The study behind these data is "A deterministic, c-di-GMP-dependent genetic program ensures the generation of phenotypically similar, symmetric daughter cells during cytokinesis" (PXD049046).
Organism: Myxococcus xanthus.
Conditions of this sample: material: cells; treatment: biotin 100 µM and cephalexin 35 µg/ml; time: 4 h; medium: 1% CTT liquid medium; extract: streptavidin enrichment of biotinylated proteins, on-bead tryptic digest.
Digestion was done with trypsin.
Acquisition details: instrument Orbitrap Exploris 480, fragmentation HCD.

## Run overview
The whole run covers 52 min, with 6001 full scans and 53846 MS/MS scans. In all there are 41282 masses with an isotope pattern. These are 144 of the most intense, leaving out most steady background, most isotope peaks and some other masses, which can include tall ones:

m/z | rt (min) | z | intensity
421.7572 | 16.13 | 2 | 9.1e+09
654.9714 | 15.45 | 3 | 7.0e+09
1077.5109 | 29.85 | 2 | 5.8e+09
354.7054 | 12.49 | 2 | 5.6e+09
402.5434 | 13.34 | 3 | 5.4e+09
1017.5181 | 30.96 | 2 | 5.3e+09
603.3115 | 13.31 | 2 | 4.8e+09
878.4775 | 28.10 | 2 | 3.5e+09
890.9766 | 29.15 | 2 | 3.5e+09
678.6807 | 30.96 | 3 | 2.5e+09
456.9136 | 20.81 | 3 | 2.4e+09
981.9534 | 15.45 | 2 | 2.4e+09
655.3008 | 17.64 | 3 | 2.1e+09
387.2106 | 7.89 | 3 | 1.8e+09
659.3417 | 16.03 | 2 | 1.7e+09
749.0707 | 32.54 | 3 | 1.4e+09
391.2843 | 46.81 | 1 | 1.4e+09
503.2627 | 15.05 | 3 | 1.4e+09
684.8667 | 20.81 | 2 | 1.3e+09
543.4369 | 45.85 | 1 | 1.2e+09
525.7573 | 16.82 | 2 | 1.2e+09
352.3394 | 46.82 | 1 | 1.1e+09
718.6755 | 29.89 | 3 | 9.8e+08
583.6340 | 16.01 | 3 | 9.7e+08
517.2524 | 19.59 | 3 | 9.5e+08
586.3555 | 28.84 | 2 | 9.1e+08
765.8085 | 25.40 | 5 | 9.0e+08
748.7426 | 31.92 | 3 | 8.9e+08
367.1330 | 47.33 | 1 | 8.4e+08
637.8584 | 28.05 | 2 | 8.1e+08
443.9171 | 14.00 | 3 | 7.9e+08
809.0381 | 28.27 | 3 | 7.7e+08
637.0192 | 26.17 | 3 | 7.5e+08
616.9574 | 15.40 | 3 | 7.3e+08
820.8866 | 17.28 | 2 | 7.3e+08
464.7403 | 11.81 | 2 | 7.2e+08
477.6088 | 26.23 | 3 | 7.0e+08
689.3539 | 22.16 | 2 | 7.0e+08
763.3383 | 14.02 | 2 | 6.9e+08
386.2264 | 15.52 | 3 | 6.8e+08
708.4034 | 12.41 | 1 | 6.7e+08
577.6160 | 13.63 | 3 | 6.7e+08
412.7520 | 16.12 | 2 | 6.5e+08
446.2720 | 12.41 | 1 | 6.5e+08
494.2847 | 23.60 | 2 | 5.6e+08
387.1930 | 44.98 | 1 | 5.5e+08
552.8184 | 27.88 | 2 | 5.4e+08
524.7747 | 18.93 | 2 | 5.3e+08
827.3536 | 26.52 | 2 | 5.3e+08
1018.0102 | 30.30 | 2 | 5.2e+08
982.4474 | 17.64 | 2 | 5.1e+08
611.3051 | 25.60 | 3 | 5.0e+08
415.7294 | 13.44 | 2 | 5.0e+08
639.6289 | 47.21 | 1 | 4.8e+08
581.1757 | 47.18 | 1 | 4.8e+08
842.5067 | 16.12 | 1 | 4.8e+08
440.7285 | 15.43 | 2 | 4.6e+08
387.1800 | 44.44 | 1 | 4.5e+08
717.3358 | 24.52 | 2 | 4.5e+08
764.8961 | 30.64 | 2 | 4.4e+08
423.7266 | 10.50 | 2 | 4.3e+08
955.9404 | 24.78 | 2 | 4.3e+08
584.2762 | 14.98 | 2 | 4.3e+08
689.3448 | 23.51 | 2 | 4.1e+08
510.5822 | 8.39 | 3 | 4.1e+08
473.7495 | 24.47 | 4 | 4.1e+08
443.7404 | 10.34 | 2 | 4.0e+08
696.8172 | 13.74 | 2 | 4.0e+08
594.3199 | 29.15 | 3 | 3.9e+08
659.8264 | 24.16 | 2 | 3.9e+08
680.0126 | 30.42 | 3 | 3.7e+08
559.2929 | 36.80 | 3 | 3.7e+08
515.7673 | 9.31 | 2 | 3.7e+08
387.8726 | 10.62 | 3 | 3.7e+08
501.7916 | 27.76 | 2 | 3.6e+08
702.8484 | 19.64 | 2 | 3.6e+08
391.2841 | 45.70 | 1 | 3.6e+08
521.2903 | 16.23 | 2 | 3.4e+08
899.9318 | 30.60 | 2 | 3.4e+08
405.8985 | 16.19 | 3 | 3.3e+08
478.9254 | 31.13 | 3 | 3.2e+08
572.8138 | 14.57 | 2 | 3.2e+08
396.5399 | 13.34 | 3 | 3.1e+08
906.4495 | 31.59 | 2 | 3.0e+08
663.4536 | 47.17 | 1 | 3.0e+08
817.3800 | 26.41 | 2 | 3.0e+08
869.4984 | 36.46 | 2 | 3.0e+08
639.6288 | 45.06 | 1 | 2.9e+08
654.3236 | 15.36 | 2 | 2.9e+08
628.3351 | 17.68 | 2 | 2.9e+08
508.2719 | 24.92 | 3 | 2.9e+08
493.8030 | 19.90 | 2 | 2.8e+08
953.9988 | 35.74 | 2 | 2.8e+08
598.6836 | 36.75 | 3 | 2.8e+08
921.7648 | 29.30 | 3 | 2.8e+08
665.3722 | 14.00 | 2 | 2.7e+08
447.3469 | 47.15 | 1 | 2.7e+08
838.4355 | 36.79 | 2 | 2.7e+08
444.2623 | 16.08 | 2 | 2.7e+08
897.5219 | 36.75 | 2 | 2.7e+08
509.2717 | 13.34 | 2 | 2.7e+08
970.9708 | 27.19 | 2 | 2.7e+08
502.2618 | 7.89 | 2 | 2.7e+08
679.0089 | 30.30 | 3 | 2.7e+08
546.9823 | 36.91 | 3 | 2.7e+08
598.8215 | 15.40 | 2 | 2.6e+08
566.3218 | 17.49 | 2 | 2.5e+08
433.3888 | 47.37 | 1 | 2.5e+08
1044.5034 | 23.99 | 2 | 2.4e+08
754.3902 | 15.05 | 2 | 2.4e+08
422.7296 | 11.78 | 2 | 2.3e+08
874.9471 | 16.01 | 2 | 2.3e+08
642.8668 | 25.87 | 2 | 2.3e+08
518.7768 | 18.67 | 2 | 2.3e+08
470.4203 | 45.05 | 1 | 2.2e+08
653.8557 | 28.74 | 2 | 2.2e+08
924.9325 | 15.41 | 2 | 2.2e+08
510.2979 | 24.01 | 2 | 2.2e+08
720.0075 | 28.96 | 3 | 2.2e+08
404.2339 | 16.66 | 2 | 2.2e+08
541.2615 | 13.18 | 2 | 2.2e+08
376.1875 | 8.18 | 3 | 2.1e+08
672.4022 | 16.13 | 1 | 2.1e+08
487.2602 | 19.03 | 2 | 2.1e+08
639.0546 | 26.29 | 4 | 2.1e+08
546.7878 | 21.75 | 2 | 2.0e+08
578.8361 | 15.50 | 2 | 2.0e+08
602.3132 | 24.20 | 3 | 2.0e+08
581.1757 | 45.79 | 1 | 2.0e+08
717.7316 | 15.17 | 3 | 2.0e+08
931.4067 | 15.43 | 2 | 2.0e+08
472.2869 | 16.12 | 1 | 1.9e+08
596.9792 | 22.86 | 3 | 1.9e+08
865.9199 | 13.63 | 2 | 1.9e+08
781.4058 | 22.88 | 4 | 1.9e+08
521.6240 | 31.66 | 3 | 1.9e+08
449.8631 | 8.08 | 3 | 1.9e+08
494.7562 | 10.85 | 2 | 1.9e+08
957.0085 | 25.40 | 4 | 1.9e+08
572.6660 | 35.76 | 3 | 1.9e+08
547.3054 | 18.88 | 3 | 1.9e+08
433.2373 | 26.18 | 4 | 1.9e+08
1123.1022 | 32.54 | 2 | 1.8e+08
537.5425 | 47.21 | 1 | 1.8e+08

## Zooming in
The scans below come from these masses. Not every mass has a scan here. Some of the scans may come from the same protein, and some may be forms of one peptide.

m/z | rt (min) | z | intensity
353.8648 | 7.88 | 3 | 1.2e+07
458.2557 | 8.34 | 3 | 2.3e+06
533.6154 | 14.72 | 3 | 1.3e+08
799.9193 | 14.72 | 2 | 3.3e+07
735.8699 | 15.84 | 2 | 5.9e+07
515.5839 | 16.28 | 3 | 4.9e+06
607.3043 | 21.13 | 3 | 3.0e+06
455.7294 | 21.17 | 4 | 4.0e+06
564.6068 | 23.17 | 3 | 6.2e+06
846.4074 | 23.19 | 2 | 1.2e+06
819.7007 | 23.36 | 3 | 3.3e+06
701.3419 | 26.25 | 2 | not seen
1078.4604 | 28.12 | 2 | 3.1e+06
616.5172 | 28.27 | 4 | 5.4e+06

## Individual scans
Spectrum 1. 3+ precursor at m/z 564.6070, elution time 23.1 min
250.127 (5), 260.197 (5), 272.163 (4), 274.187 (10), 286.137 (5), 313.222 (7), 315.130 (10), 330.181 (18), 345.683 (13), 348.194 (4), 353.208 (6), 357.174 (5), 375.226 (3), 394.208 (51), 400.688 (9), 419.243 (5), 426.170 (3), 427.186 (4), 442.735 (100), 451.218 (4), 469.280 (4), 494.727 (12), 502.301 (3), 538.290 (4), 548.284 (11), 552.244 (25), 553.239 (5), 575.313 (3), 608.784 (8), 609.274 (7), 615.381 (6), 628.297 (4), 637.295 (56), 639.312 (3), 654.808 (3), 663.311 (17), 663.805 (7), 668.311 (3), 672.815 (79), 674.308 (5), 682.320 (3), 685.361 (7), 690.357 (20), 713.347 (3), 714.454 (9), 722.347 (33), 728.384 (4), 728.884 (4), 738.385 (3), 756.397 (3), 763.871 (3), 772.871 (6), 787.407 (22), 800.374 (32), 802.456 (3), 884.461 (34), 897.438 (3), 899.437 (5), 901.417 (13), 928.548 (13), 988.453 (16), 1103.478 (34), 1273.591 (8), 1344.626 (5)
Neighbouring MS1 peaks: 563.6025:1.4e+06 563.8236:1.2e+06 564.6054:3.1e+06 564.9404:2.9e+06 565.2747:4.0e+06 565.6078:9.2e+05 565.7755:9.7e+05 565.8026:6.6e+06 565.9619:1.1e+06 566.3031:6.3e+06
Interpreted peaks: y3+ +MLR (419.243) | y4+ +E (548.284) | y5+ +D (663.311) | y6+ +H (800.374) | y6++ (400.688) | y7+ +T (901.417) | y7++ (451.218) | y8+ +S (988.453) | y8++ (494.727) | y9+ +D (1103.478) | y9++ (552.244) | y10++ +I (608.784) | y12+ +AG (1344.626) | y12++ (672.815) | y13++ +V (722.347) | y14++ +T (772.871) | b3+ +FTV (348.194) | b12++ (637.295) | y11-H2O++ (628.297) | y12-H2O++ (663.805) | y13-H2O++ (713.347) | y14-H2O++ (763.871) | b3-H2O+ (330.181) | int(GID) (286.137) | int(AGID) (357.174)
First choice: FTVAGIDSTHDEMLR (very high, 99%)
From: PspA/IM30 family protein (HNV28_16250, A0A7Y4HL97)

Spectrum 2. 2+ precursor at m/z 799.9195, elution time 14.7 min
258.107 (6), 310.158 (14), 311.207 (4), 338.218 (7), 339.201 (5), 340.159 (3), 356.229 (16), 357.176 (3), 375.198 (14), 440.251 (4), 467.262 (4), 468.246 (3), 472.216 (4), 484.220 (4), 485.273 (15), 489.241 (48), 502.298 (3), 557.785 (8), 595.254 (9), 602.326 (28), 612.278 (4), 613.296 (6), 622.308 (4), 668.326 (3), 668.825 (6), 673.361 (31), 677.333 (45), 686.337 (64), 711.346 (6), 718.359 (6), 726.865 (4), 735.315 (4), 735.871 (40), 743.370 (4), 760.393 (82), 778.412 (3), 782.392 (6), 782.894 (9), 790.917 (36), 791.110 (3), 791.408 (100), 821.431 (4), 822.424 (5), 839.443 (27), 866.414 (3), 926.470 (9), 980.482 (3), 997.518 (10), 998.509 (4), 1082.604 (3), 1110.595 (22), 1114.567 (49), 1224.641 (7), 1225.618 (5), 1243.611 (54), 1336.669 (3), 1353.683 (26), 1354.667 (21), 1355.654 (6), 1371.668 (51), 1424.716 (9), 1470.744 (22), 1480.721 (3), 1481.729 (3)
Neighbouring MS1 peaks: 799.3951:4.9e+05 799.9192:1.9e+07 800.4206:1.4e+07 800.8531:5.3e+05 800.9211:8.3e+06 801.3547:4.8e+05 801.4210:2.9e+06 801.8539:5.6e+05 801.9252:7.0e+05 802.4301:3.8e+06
Interpreted peaks: y3+ +EAR (375.198) | y4+ +N (489.241) | y5+ +I (602.326) | y6+ +A (673.361) | y7+ +S (760.393) | y8+ +K[Biotin] (1114.567) | y8++ (557.785) | y9+ +E (1243.611) | y9++ (622.308) | y10+ +Q (1371.668) | y10++ (686.337) | y11+ +V (1470.744) | y11++ (735.871) | b3+ +KVQ (356.229) | b4+ +E (485.273) | b5+ +K[Biotin] (839.443) | b6+ +S (926.470) | b7+ +A (997.518) | b8+ +I (1110.595) | b9+ +N (1224.641) | b10+ +E (1353.683) | b11+ +A (1424.716) | y4-NH3+ (472.216) | y7-NH3+ (743.370) | y11-H2O++ (726.865) | b3-H2O+ (338.218) | b3-NH3+ (339.201) | b4-H2O+ (467.262) | b4-NH3+ (468.246) | b5-H2O+ (821.431) | b5-NH3+ (822.424) | b7-NH3+ (980.482) | b10-NH3++ (668.825) | a8+ (1082.604) | precursor-H2O++ (790.917) | precursor-NH3++ (791.408) | int(QE) (258.107) | int(VQE) (357.176) | int(EK[Biotin]) (484.220) | int(QEK[Biotin]) (612.278) | int(VQEK[Biotin]) (711.346)
First choice: KVQEK[Biotin]SAINEAR (high, 90%)
From: PspA/IM30 family protein (HNV28_16250, A0A7Y4HL97)

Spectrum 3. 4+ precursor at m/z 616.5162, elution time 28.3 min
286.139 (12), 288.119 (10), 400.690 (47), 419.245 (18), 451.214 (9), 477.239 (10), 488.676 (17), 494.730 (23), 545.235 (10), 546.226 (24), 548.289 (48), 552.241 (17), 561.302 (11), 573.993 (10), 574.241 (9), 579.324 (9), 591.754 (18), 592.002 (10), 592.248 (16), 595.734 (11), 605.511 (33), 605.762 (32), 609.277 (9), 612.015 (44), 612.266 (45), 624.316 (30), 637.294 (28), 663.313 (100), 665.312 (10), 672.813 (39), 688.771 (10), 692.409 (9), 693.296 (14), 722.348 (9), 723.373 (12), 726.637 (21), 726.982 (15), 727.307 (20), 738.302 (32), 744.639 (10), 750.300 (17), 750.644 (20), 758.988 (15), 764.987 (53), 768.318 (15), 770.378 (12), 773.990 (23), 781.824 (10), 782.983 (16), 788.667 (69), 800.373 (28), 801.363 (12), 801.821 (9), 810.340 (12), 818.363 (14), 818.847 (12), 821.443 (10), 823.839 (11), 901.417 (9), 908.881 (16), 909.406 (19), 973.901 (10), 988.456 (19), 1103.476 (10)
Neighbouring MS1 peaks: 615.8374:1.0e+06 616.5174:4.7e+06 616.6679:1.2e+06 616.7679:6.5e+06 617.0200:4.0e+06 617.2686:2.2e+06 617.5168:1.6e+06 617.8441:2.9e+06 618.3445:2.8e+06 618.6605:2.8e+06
Against scan 1, the neutral mass is about 771.24 Da heavier. The peaks in common include scan 1's y7+, y7++, y8+, y8++, y9+, y9++, y12++ and y13++.
Interpreted peaks: y3+ +MLR (419.245) | y4+ +E (548.289) | y5+ +D (663.313) | y6+ +H (800.373) | y6++ (400.690) | y7+ +T (901.417) | y7++ (451.214) | y8+ +S (988.456) | y8++ (494.730) | y9+ +D (1103.476) | y9++ (552.241) | y11++ +GI (637.294) | y12++ +A (672.813) | y13++ +V (722.348) | y19+++ (726.637) | y19++++ (545.235) | y20+++ +D (764.987) | y20++++ (573.993) | y21+++ +A (788.667) | y21++++ (591.754) | b3+ +VAD (286.139) | precursor-H2O++++ (612.015) | precursor-NH3++++ (612.266) | int(ADT) (288.119) | y20++++ isotope (574.241) | y21++++ isotope (592.002) | y21++++ 2nd isotope (592.248)
First choice: VADTMESFTVAGIDSTHDEMLR, carrying a calcium ion in place of two protons (+37.947 Da) at an undetermined site (high, 90%)
From: PspA/IM30 family protein (HNV28_16250, A0A7Y4HL97)

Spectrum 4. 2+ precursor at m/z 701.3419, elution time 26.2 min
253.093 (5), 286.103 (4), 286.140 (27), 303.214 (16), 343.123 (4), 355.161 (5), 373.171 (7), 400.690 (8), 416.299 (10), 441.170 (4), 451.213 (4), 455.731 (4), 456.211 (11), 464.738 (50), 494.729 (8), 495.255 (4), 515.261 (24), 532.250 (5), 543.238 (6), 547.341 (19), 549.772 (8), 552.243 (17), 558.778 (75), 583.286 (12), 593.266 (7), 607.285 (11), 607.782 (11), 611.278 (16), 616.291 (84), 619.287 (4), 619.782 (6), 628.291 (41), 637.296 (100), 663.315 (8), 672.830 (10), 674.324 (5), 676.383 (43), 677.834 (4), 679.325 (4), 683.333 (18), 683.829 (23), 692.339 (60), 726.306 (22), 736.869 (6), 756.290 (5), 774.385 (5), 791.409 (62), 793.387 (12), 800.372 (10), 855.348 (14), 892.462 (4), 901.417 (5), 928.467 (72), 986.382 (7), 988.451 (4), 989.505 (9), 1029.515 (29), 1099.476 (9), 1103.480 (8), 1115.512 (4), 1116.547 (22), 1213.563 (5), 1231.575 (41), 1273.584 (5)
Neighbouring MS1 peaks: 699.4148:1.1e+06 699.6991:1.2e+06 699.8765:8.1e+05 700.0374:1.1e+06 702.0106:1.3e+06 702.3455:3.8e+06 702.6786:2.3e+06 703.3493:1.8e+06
Interpreted peaks: y2+ +RK (303.214) | y3+ +L (416.299) | y4+ +M (547.341) | y5+ +E (676.383) | y6+ +D (791.409) | y7+ +H (928.467) | y7++ (464.738) | y8+ +T (1029.515) | y8++ (515.261) | y9+ +S (1116.547) | y9++ (558.778) | y10+ +D (1231.575) | y10++ (616.291) | y11++ +I (672.830) | b3+ +GID (286.140) | b4+ +S (373.171) | b6+ +TH (611.278) | b7+ +D (726.306) | b8+ +E (855.348) | b9+ +M (986.382) | b10+ +L (1099.476) | b11++ +R (628.291) | y6-NH3+ (774.385) | y7-H2O++ (455.731) | y9-H2O++ (549.772) | y10-H2O+ (1213.563) | y10-H2O++ (607.285) | y10-NH3++ (607.782) | b4-H2O+ (355.161) | b5-H2O+ (456.211) | b6-H2O+ (593.266) | b11-H2O++ (619.287) | b11-NH3++ (619.782) | a6+ (583.286) | precursor-H2O++ (692.339) | int(HD) (253.093) | int(DSTH) (441.170)
First choice: GIDSTHDEMLRK (very high, 99%)
From: PspA/IM30 family protein (HNV28_16250, A0A7Y4HL97)

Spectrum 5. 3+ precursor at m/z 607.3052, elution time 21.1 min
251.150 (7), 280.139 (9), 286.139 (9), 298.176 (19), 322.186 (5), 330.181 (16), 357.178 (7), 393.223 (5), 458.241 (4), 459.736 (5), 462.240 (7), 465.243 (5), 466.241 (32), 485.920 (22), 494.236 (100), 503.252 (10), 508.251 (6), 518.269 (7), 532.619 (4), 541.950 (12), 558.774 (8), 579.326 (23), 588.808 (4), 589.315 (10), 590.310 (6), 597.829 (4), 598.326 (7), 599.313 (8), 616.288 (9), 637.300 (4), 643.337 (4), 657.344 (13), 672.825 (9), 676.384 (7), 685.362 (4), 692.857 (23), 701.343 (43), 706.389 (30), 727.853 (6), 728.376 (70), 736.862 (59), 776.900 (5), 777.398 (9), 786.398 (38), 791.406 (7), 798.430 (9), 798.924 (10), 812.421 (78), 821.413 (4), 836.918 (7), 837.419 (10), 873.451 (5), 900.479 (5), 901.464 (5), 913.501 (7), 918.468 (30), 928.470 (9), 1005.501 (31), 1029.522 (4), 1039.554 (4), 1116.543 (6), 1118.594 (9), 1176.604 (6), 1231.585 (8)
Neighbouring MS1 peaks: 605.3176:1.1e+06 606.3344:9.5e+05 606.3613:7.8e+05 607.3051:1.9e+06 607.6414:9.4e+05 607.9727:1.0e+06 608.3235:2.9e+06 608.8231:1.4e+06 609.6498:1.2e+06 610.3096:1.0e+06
Against scan 1, the neutral mass is about 128.09 Da heavier. The peaks in common include scan 1's b12++. Shifted by that mass, divided by the ion's charge: that scan's y4+ to 676.384 (y5+ here), y6+ to 928.470 (y7+ here), y7+ to 1029.522 (y8+ here), y8+ to 1116.543 (y9+ here), y8++ to 558.774 (y9++ here).
Interpreted peaks: y5+ (676.384) | y7+ +HD (928.470) | y8+ +T (1029.522) | y9+ +S (1116.543) | y9++ (558.774) | y10+ +D (1231.585) | y10++ (616.288) | y11++ +I (672.825) | y12++ +G (701.343) | y13++ +A (736.862) | y14++ +V (786.398) | y15++ +T (836.918) | b8+ (791.406) | b12++ (637.300) | y13-H2O++ (727.853) | y14-H2O++ (777.398) | b3-H2O+ (330.181) | b5-H2O+ (458.241) | int(GID) (286.139) | int(AGID) (357.178) | y15++ isotope (837.419)
First choice: FTVAGIDSTHDEMLRK (very high, 99%)
From: PspA/IM30 family protein (HNV28_16250, A0A7Y4HL97)

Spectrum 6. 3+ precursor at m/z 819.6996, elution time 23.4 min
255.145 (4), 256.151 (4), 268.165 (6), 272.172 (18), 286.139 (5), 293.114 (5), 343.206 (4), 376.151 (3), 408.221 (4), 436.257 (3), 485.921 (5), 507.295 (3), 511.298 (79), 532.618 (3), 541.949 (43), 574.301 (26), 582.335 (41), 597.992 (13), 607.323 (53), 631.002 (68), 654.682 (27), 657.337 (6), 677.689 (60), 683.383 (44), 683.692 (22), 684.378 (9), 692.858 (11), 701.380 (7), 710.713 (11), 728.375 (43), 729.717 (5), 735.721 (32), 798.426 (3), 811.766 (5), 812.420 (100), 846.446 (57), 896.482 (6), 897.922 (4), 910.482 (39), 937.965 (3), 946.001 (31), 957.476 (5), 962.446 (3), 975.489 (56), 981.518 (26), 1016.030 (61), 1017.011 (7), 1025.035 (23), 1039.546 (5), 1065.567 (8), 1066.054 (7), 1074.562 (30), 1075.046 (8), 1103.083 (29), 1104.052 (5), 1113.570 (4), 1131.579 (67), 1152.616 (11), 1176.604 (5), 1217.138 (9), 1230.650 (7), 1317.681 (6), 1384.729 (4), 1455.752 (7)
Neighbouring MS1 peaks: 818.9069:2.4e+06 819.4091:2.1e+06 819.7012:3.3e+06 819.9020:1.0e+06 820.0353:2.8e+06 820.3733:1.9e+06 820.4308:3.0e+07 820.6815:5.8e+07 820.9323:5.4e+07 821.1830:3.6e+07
Interpreted peaks: y16++ (897.922) | y17++ +E (962.446) | b3+ +VAD (286.139)
First choice: VADTM[Oxidation]ESFTVAGIDSTHDEM[Oxidation]LR (low, 60%)
From: PspA/IM30 family protein (HNV28_16250, A0A7Y4HL97), if the peptide is right
Probably co-isolated: RGQGPETTIVHHAAPAPVAASVGVEYTAPAAPR, charge 4, m/z 820.43; its peaks: y2+ (272.172) | y3+ (343.206) | y5+ (511.298) | y6+ (582.335) | y7+ (683.383) | y8+ (846.446) | y9+ (975.489) | b10+ (1039.546) | y10+ (1074.562) | y11+ (1131.579) | y12+ (1230.650) | y13+ (1317.681) | b14+ (1455.752)

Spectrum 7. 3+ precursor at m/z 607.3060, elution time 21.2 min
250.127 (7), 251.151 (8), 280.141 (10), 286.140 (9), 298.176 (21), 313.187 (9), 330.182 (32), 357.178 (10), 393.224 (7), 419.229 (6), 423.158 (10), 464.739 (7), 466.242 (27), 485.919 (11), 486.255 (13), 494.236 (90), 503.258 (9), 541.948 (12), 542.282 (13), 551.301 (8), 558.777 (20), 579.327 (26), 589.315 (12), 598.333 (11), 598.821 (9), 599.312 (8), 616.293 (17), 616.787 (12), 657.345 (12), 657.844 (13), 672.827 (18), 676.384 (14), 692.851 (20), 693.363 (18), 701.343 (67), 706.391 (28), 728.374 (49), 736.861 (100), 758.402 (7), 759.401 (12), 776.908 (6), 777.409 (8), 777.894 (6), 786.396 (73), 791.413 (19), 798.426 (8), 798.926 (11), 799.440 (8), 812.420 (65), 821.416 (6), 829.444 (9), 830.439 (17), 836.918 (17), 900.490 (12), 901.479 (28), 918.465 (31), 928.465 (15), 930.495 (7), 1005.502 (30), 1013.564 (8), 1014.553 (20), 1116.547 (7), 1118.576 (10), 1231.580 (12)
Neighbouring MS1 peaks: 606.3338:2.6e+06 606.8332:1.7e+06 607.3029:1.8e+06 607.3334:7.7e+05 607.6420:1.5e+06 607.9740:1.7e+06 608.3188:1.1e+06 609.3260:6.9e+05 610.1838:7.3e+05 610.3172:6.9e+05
Same precursor as scan 5 and at about the same time. Recurring here: scan 5's y9++, y10+, y10++, y11++, y12++, y13++, y14++ and y15++.
Interpreted peaks: y5+ (676.384) | y6+ +D (791.413) | y7+ +H (928.465) | y7++ (464.739) | y9+ +ST (1116.547) | y9++ (558.777) | y10+ +D (1231.580) | y10++ (616.293) | y11++ +I (672.827) | y12++ +G (701.343) | y13++ +A (736.861) | y14++ +V (786.396) | y15++ +T (836.918) | b4+ (419.229) | y14-NH3++ (777.894) | b3-H2O+ (330.182) | int(GID) (286.140) | int(AGID) (357.178)
First choice: FTVAGIDSTHDEMLRK (very high, 99%)
From: PspA/IM30 family protein (HNV28_16250, A0A7Y4HL97)

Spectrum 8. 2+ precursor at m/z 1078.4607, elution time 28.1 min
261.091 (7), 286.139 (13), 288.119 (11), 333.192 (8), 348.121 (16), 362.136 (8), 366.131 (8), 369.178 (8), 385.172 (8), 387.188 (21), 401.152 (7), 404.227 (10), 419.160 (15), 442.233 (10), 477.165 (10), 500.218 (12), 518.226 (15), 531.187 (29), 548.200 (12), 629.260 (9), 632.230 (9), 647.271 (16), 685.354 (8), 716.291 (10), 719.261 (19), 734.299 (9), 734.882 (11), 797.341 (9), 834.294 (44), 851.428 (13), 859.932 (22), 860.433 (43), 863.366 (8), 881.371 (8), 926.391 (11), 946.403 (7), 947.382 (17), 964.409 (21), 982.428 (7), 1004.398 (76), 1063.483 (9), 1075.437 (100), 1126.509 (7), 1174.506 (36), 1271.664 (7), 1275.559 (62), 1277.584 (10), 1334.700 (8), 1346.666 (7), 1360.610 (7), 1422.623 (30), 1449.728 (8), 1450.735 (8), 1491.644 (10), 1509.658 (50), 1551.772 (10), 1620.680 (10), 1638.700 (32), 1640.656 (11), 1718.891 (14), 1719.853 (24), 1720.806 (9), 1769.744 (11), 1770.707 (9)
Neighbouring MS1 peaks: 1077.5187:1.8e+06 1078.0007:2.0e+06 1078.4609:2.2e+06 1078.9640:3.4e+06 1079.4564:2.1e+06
Interpreted peaks: y4+ (531.187) | y5+ +T (632.230) | y6+ +S (719.261) | y7+ +D (834.294) | y8+ +I (947.382) | y9+ +G (1004.398) | y10+ +A (1075.437) | y11+ +V (1174.506) | y12+ +T (1275.559) | y13+ +F (1422.623) | y14+ +S (1509.658) | y15+ +E (1638.700) | y16+ +M (1769.744) | b3+ +VAD (286.139) | b4+ +T (387.188) | b5+ +M (518.226) | b6+ +E (647.271) | b7+ +S (734.299) | b8+ +F (881.371) | b9+ +T (982.428) | y2-H2O+ (261.091) | y14-H2O+ (1491.644) | y15-H2O+ (1620.680) | b4-H2O+ (369.178) | b5-H2O+ (500.218) | b6-H2O+ (629.260) | b7-H2O+ (716.291) | b8-H2O+ (863.366) | b9-H2O+ (964.409) | b10-H2O+ (1063.483) | int(ADT) (288.119) | int(DTM) (348.121) | int(TME) (362.136) | int(ADTM) (419.160) | int(DTME) (477.165)
First choice: VADTMESFTVAGIDSTHDEM (very high, 99%)
From: PspA/IM30 family protein (HNV28_16250, A0A7Y4HL97)

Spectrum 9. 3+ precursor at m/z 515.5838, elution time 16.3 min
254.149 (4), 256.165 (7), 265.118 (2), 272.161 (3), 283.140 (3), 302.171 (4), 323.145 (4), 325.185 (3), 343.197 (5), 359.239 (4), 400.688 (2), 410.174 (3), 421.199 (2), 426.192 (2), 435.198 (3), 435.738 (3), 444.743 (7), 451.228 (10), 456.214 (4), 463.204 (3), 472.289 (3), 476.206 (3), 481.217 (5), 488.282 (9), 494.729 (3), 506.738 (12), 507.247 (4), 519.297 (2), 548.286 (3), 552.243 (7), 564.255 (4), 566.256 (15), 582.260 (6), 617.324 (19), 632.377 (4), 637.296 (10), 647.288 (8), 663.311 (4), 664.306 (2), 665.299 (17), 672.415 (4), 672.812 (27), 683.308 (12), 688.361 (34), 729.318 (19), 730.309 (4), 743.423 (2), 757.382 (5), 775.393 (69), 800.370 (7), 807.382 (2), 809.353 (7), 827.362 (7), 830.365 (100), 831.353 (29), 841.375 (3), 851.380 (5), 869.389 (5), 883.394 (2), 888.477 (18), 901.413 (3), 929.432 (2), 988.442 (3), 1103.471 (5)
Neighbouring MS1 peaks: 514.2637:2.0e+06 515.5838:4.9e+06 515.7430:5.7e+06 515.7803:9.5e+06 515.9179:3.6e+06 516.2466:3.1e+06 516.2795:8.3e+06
Against scan 1, this peptide measures about 147.07 Da lighter. Recurring here: scan 1's y6+, y6++, y7+, y8+, y8++, y9+, y9++ and y12++.
Interpreted peaks: y4+ (548.286) | y5+ +D (663.311) | y6+ +H (800.370) | y6++ (400.688) | y7+ +T (901.413) | y8+ +S (988.442) | y8++ (494.729) | y9+ +D (1103.471) | y9++ (552.243) | y11++ +GI (637.296) | y12++ +A (672.812) | b3+ +TVA (272.161) | y7-H2O+ (883.394) | y12-NH3++ (664.306) | b3-H2O+ (254.149)
First choice: TVAGIDSTHDEMLR (high, 90%)
From: PspA/IM30 family protein (HNV28_16250, A0A7Y4HL97)

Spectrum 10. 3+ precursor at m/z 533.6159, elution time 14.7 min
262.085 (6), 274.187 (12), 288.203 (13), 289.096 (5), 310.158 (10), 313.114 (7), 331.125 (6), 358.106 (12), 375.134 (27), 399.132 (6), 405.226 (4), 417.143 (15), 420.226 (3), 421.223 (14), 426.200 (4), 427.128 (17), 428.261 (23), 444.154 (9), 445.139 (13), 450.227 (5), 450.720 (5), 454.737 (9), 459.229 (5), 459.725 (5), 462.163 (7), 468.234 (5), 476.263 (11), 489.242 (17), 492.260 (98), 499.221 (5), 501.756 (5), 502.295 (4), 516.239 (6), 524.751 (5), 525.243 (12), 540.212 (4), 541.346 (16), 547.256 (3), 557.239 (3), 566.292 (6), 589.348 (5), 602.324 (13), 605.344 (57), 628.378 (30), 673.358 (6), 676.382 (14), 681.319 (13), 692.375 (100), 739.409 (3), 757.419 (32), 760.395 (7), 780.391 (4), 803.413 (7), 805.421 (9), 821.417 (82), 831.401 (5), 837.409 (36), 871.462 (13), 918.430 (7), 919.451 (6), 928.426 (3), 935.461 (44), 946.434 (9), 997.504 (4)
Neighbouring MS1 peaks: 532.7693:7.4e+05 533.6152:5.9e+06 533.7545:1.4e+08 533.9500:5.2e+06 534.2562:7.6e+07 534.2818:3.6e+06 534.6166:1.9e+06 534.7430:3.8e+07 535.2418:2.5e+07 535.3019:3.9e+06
Interpreted peaks: y4+ (489.242) | y5+ +I (602.324) | y6+ +A (673.358) | y7+ +S (760.395) | b5++ (420.226) | b7+ +SA (997.504) | y8-NH3+ (871.462) | b6-H2O++ (454.737)
First choice: K[Biotin]VQEKSAINEAR (very low, 25%)
From: PspA/IM30 family protein (HNV28_16250, A0A7Y4HL97), if the peptide is right

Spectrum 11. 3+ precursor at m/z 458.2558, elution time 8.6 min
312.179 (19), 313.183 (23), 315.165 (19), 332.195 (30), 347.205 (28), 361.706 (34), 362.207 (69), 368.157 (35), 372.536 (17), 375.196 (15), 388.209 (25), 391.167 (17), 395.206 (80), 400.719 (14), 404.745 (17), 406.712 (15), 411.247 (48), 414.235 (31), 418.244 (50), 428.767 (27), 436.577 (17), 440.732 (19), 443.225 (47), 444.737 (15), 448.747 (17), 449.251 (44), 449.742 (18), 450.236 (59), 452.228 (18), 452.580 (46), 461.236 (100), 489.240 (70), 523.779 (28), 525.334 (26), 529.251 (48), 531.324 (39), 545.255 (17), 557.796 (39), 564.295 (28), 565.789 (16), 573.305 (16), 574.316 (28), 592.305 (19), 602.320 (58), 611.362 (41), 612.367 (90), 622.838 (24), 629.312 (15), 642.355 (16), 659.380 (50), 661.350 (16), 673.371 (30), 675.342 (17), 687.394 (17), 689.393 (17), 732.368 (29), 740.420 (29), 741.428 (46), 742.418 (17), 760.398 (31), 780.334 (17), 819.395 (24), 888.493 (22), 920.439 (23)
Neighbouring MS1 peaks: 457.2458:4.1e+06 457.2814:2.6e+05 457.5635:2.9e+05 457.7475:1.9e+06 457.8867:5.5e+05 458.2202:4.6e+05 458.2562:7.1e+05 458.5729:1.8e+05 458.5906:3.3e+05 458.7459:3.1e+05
Against scan 2, this peptide measures about 226.08 Da lighter. The peaks in common include scan 2's y3+, y4+, y5+, y6+ and y7+. Moved by the same mass, divided by the ion's charge: that scan's y8+ to 888.493, y10++ to 573.305, y11++ to 622.838.
Interpreted peaks: y3+ +EAR (375.196) | y4+ +N (489.240) | y5+ +I (602.320) | y6+ +A (673.371) | y7+ +S (760.398) | y8+ +K (888.493) | y10++ +QE (573.305) | y11++ +V (622.838) | b10++ (564.295) | precursor-NH3+++ (452.580)
First choice: KVQEKSAINEAR (very high, 99%)
From: PspA/IM30 family protein (HNV28_16250, A0A7Y4HL97)
Probably co-isolated: NTVHGSDSLENAK, charge 3, m/z 457.89; its peaks: b3+ (315.165) | y3+ (332.195) | b4+ (452.228) | y4+ (461.236) | y6+ (661.350) | y9+ (920.439)

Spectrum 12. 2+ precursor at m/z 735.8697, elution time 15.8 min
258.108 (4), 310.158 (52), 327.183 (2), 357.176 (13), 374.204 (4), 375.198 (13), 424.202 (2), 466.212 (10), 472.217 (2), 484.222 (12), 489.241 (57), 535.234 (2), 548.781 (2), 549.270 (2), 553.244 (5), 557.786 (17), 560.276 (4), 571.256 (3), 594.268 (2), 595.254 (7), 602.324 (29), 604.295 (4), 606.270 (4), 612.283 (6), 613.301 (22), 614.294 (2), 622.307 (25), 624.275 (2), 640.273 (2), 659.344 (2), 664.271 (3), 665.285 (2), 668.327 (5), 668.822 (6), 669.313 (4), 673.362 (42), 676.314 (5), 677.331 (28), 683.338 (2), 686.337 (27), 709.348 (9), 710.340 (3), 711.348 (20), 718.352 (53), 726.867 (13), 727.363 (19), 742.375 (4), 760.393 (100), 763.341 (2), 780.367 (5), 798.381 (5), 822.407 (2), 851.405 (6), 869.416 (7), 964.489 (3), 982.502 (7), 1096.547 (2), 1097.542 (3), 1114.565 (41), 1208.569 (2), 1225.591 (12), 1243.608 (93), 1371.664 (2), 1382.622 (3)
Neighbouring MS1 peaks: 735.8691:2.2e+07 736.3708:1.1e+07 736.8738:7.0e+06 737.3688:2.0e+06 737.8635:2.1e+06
Relative to scan 2, the neutral mass is about 128.10 Da lighter. Shared peaks include that scan's y6+, y7+, y8+, y8++, y9+, y9++, y10+ and y10++. Moved by the same mass: that scan's b4+ to 357.176 (b3+ here), b5+ to 711.348 (b4+ here), b6+ to 798.381 (b5+ here), b7+ to 869.416 (b6+ here), b8+ to 982.502 (b7+ here).
Interpreted peaks: y3+ +EAR (375.198) | y4+ +N (489.241) | y5+ +I (602.324) | y6+ +A (673.362) | y7+ +S (760.393) | y8+ +K[Biotin] (1114.565) | y8++ (557.786) | y9+ +E (1243.608) | y9++ (622.307) | y10+ +Q (1371.664) | y10++ (686.337) | b3+ +VQE (357.176) | b4+ +K[Biotin] (711.348) | b5+ +S (798.381) | b6+ +A (869.416) | b7+ +I (982.502) | b8+ +N (1096.547) | b9+ +E (1225.591) | b9++ (613.301) | y4-NH3+ (472.217) | y8-NH3+ (1097.542) | y8-NH3++ (549.270) | y10-H2O++ (677.331) | b5-H2O+ (780.367) | b6-H2O+ (851.405) | b7-H2O+ (964.489) | b9-NH3+ (1208.569) | b9-H2O++ (604.295) | precursor-H2O++ (726.867) | precursor-NH3++ (727.363) | int(QE) (258.108) | int(EK[Biotin]-H2O) (466.212) | int(EK[Biotin]) (484.222) | int(EK[Biotin]S-H2O) (553.244) | int(EK[Biotin]S) (571.256) | int(QEK[Biotin]-H2O) (594.268) | int(QEK[Biotin]) (612.283)
First choice: VQEK[Biotin]SAINEAR (high, 90%)
From: PspA/IM30 family protein (HNV28_16250, A0A7Y4HL97)

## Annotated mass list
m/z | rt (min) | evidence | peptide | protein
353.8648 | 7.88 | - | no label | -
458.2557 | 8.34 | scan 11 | KVQEKSAINEAR | PspA/IM30 family protein (A0A7Y4HL97)
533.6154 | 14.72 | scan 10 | K[Biotin]VQEKSAINEAR (only a guess) | PspA/IM30 family protein (A0A7Y4HL97), if the peptide is right
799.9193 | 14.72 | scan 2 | KVQEK[Biotin]SAINEAR | PspA/IM30 family protein (A0A7Y4HL97)
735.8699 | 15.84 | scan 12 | VQEK[Biotin]SAINEAR | PspA/IM30 family protein (A0A7Y4HL97)
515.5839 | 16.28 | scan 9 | TVAGIDSTHDEMLR | PspA/IM30 family protein (A0A7Y4HL97)
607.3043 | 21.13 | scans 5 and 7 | FTVAGIDSTHDEMLRK | PspA/IM30 family protein (A0A7Y4HL97)
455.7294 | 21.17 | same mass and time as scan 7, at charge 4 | FTVAGIDSTHDEMLRK | PspA/IM30 family protein (A0A7Y4HL97)
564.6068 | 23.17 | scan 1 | FTVAGIDSTHDEMLR | PspA/IM30 family protein (A0A7Y4HL97)
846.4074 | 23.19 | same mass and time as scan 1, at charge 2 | FTVAGIDSTHDEMLR | PspA/IM30 family protein (A0A7Y4HL97)
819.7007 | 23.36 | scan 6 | VADTM[Oxidation]ESFTVAGIDSTHDEM[Oxidation]LR (uncertain) | PspA/IM30 family protein (A0A7Y4HL97), if the peptide is right
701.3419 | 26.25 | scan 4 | GIDSTHDEMLRK | PspA/IM30 family protein (A0A7Y4HL97)
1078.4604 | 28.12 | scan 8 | VADTMESFTVAGIDSTHDEM | PspA/IM30 family protein (A0A7Y4HL97)
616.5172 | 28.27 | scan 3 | VADTMESFTVAGIDSTHDEMLR plus a calcium ion in place of two protons (+37.947 Da), site not determined | PspA/IM30 family protein (A0A7Y4HL97)

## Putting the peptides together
- Scans 1, 2, 3, 4, 5, 7, 8, 9, 11 and 12: 8 peptides of PspA/IM30 family protein (HNV28_16250, A0A7Y4HL97). These scans cover residues 150-183 of its 245 residues. Scans 6 and 10 may belong here too.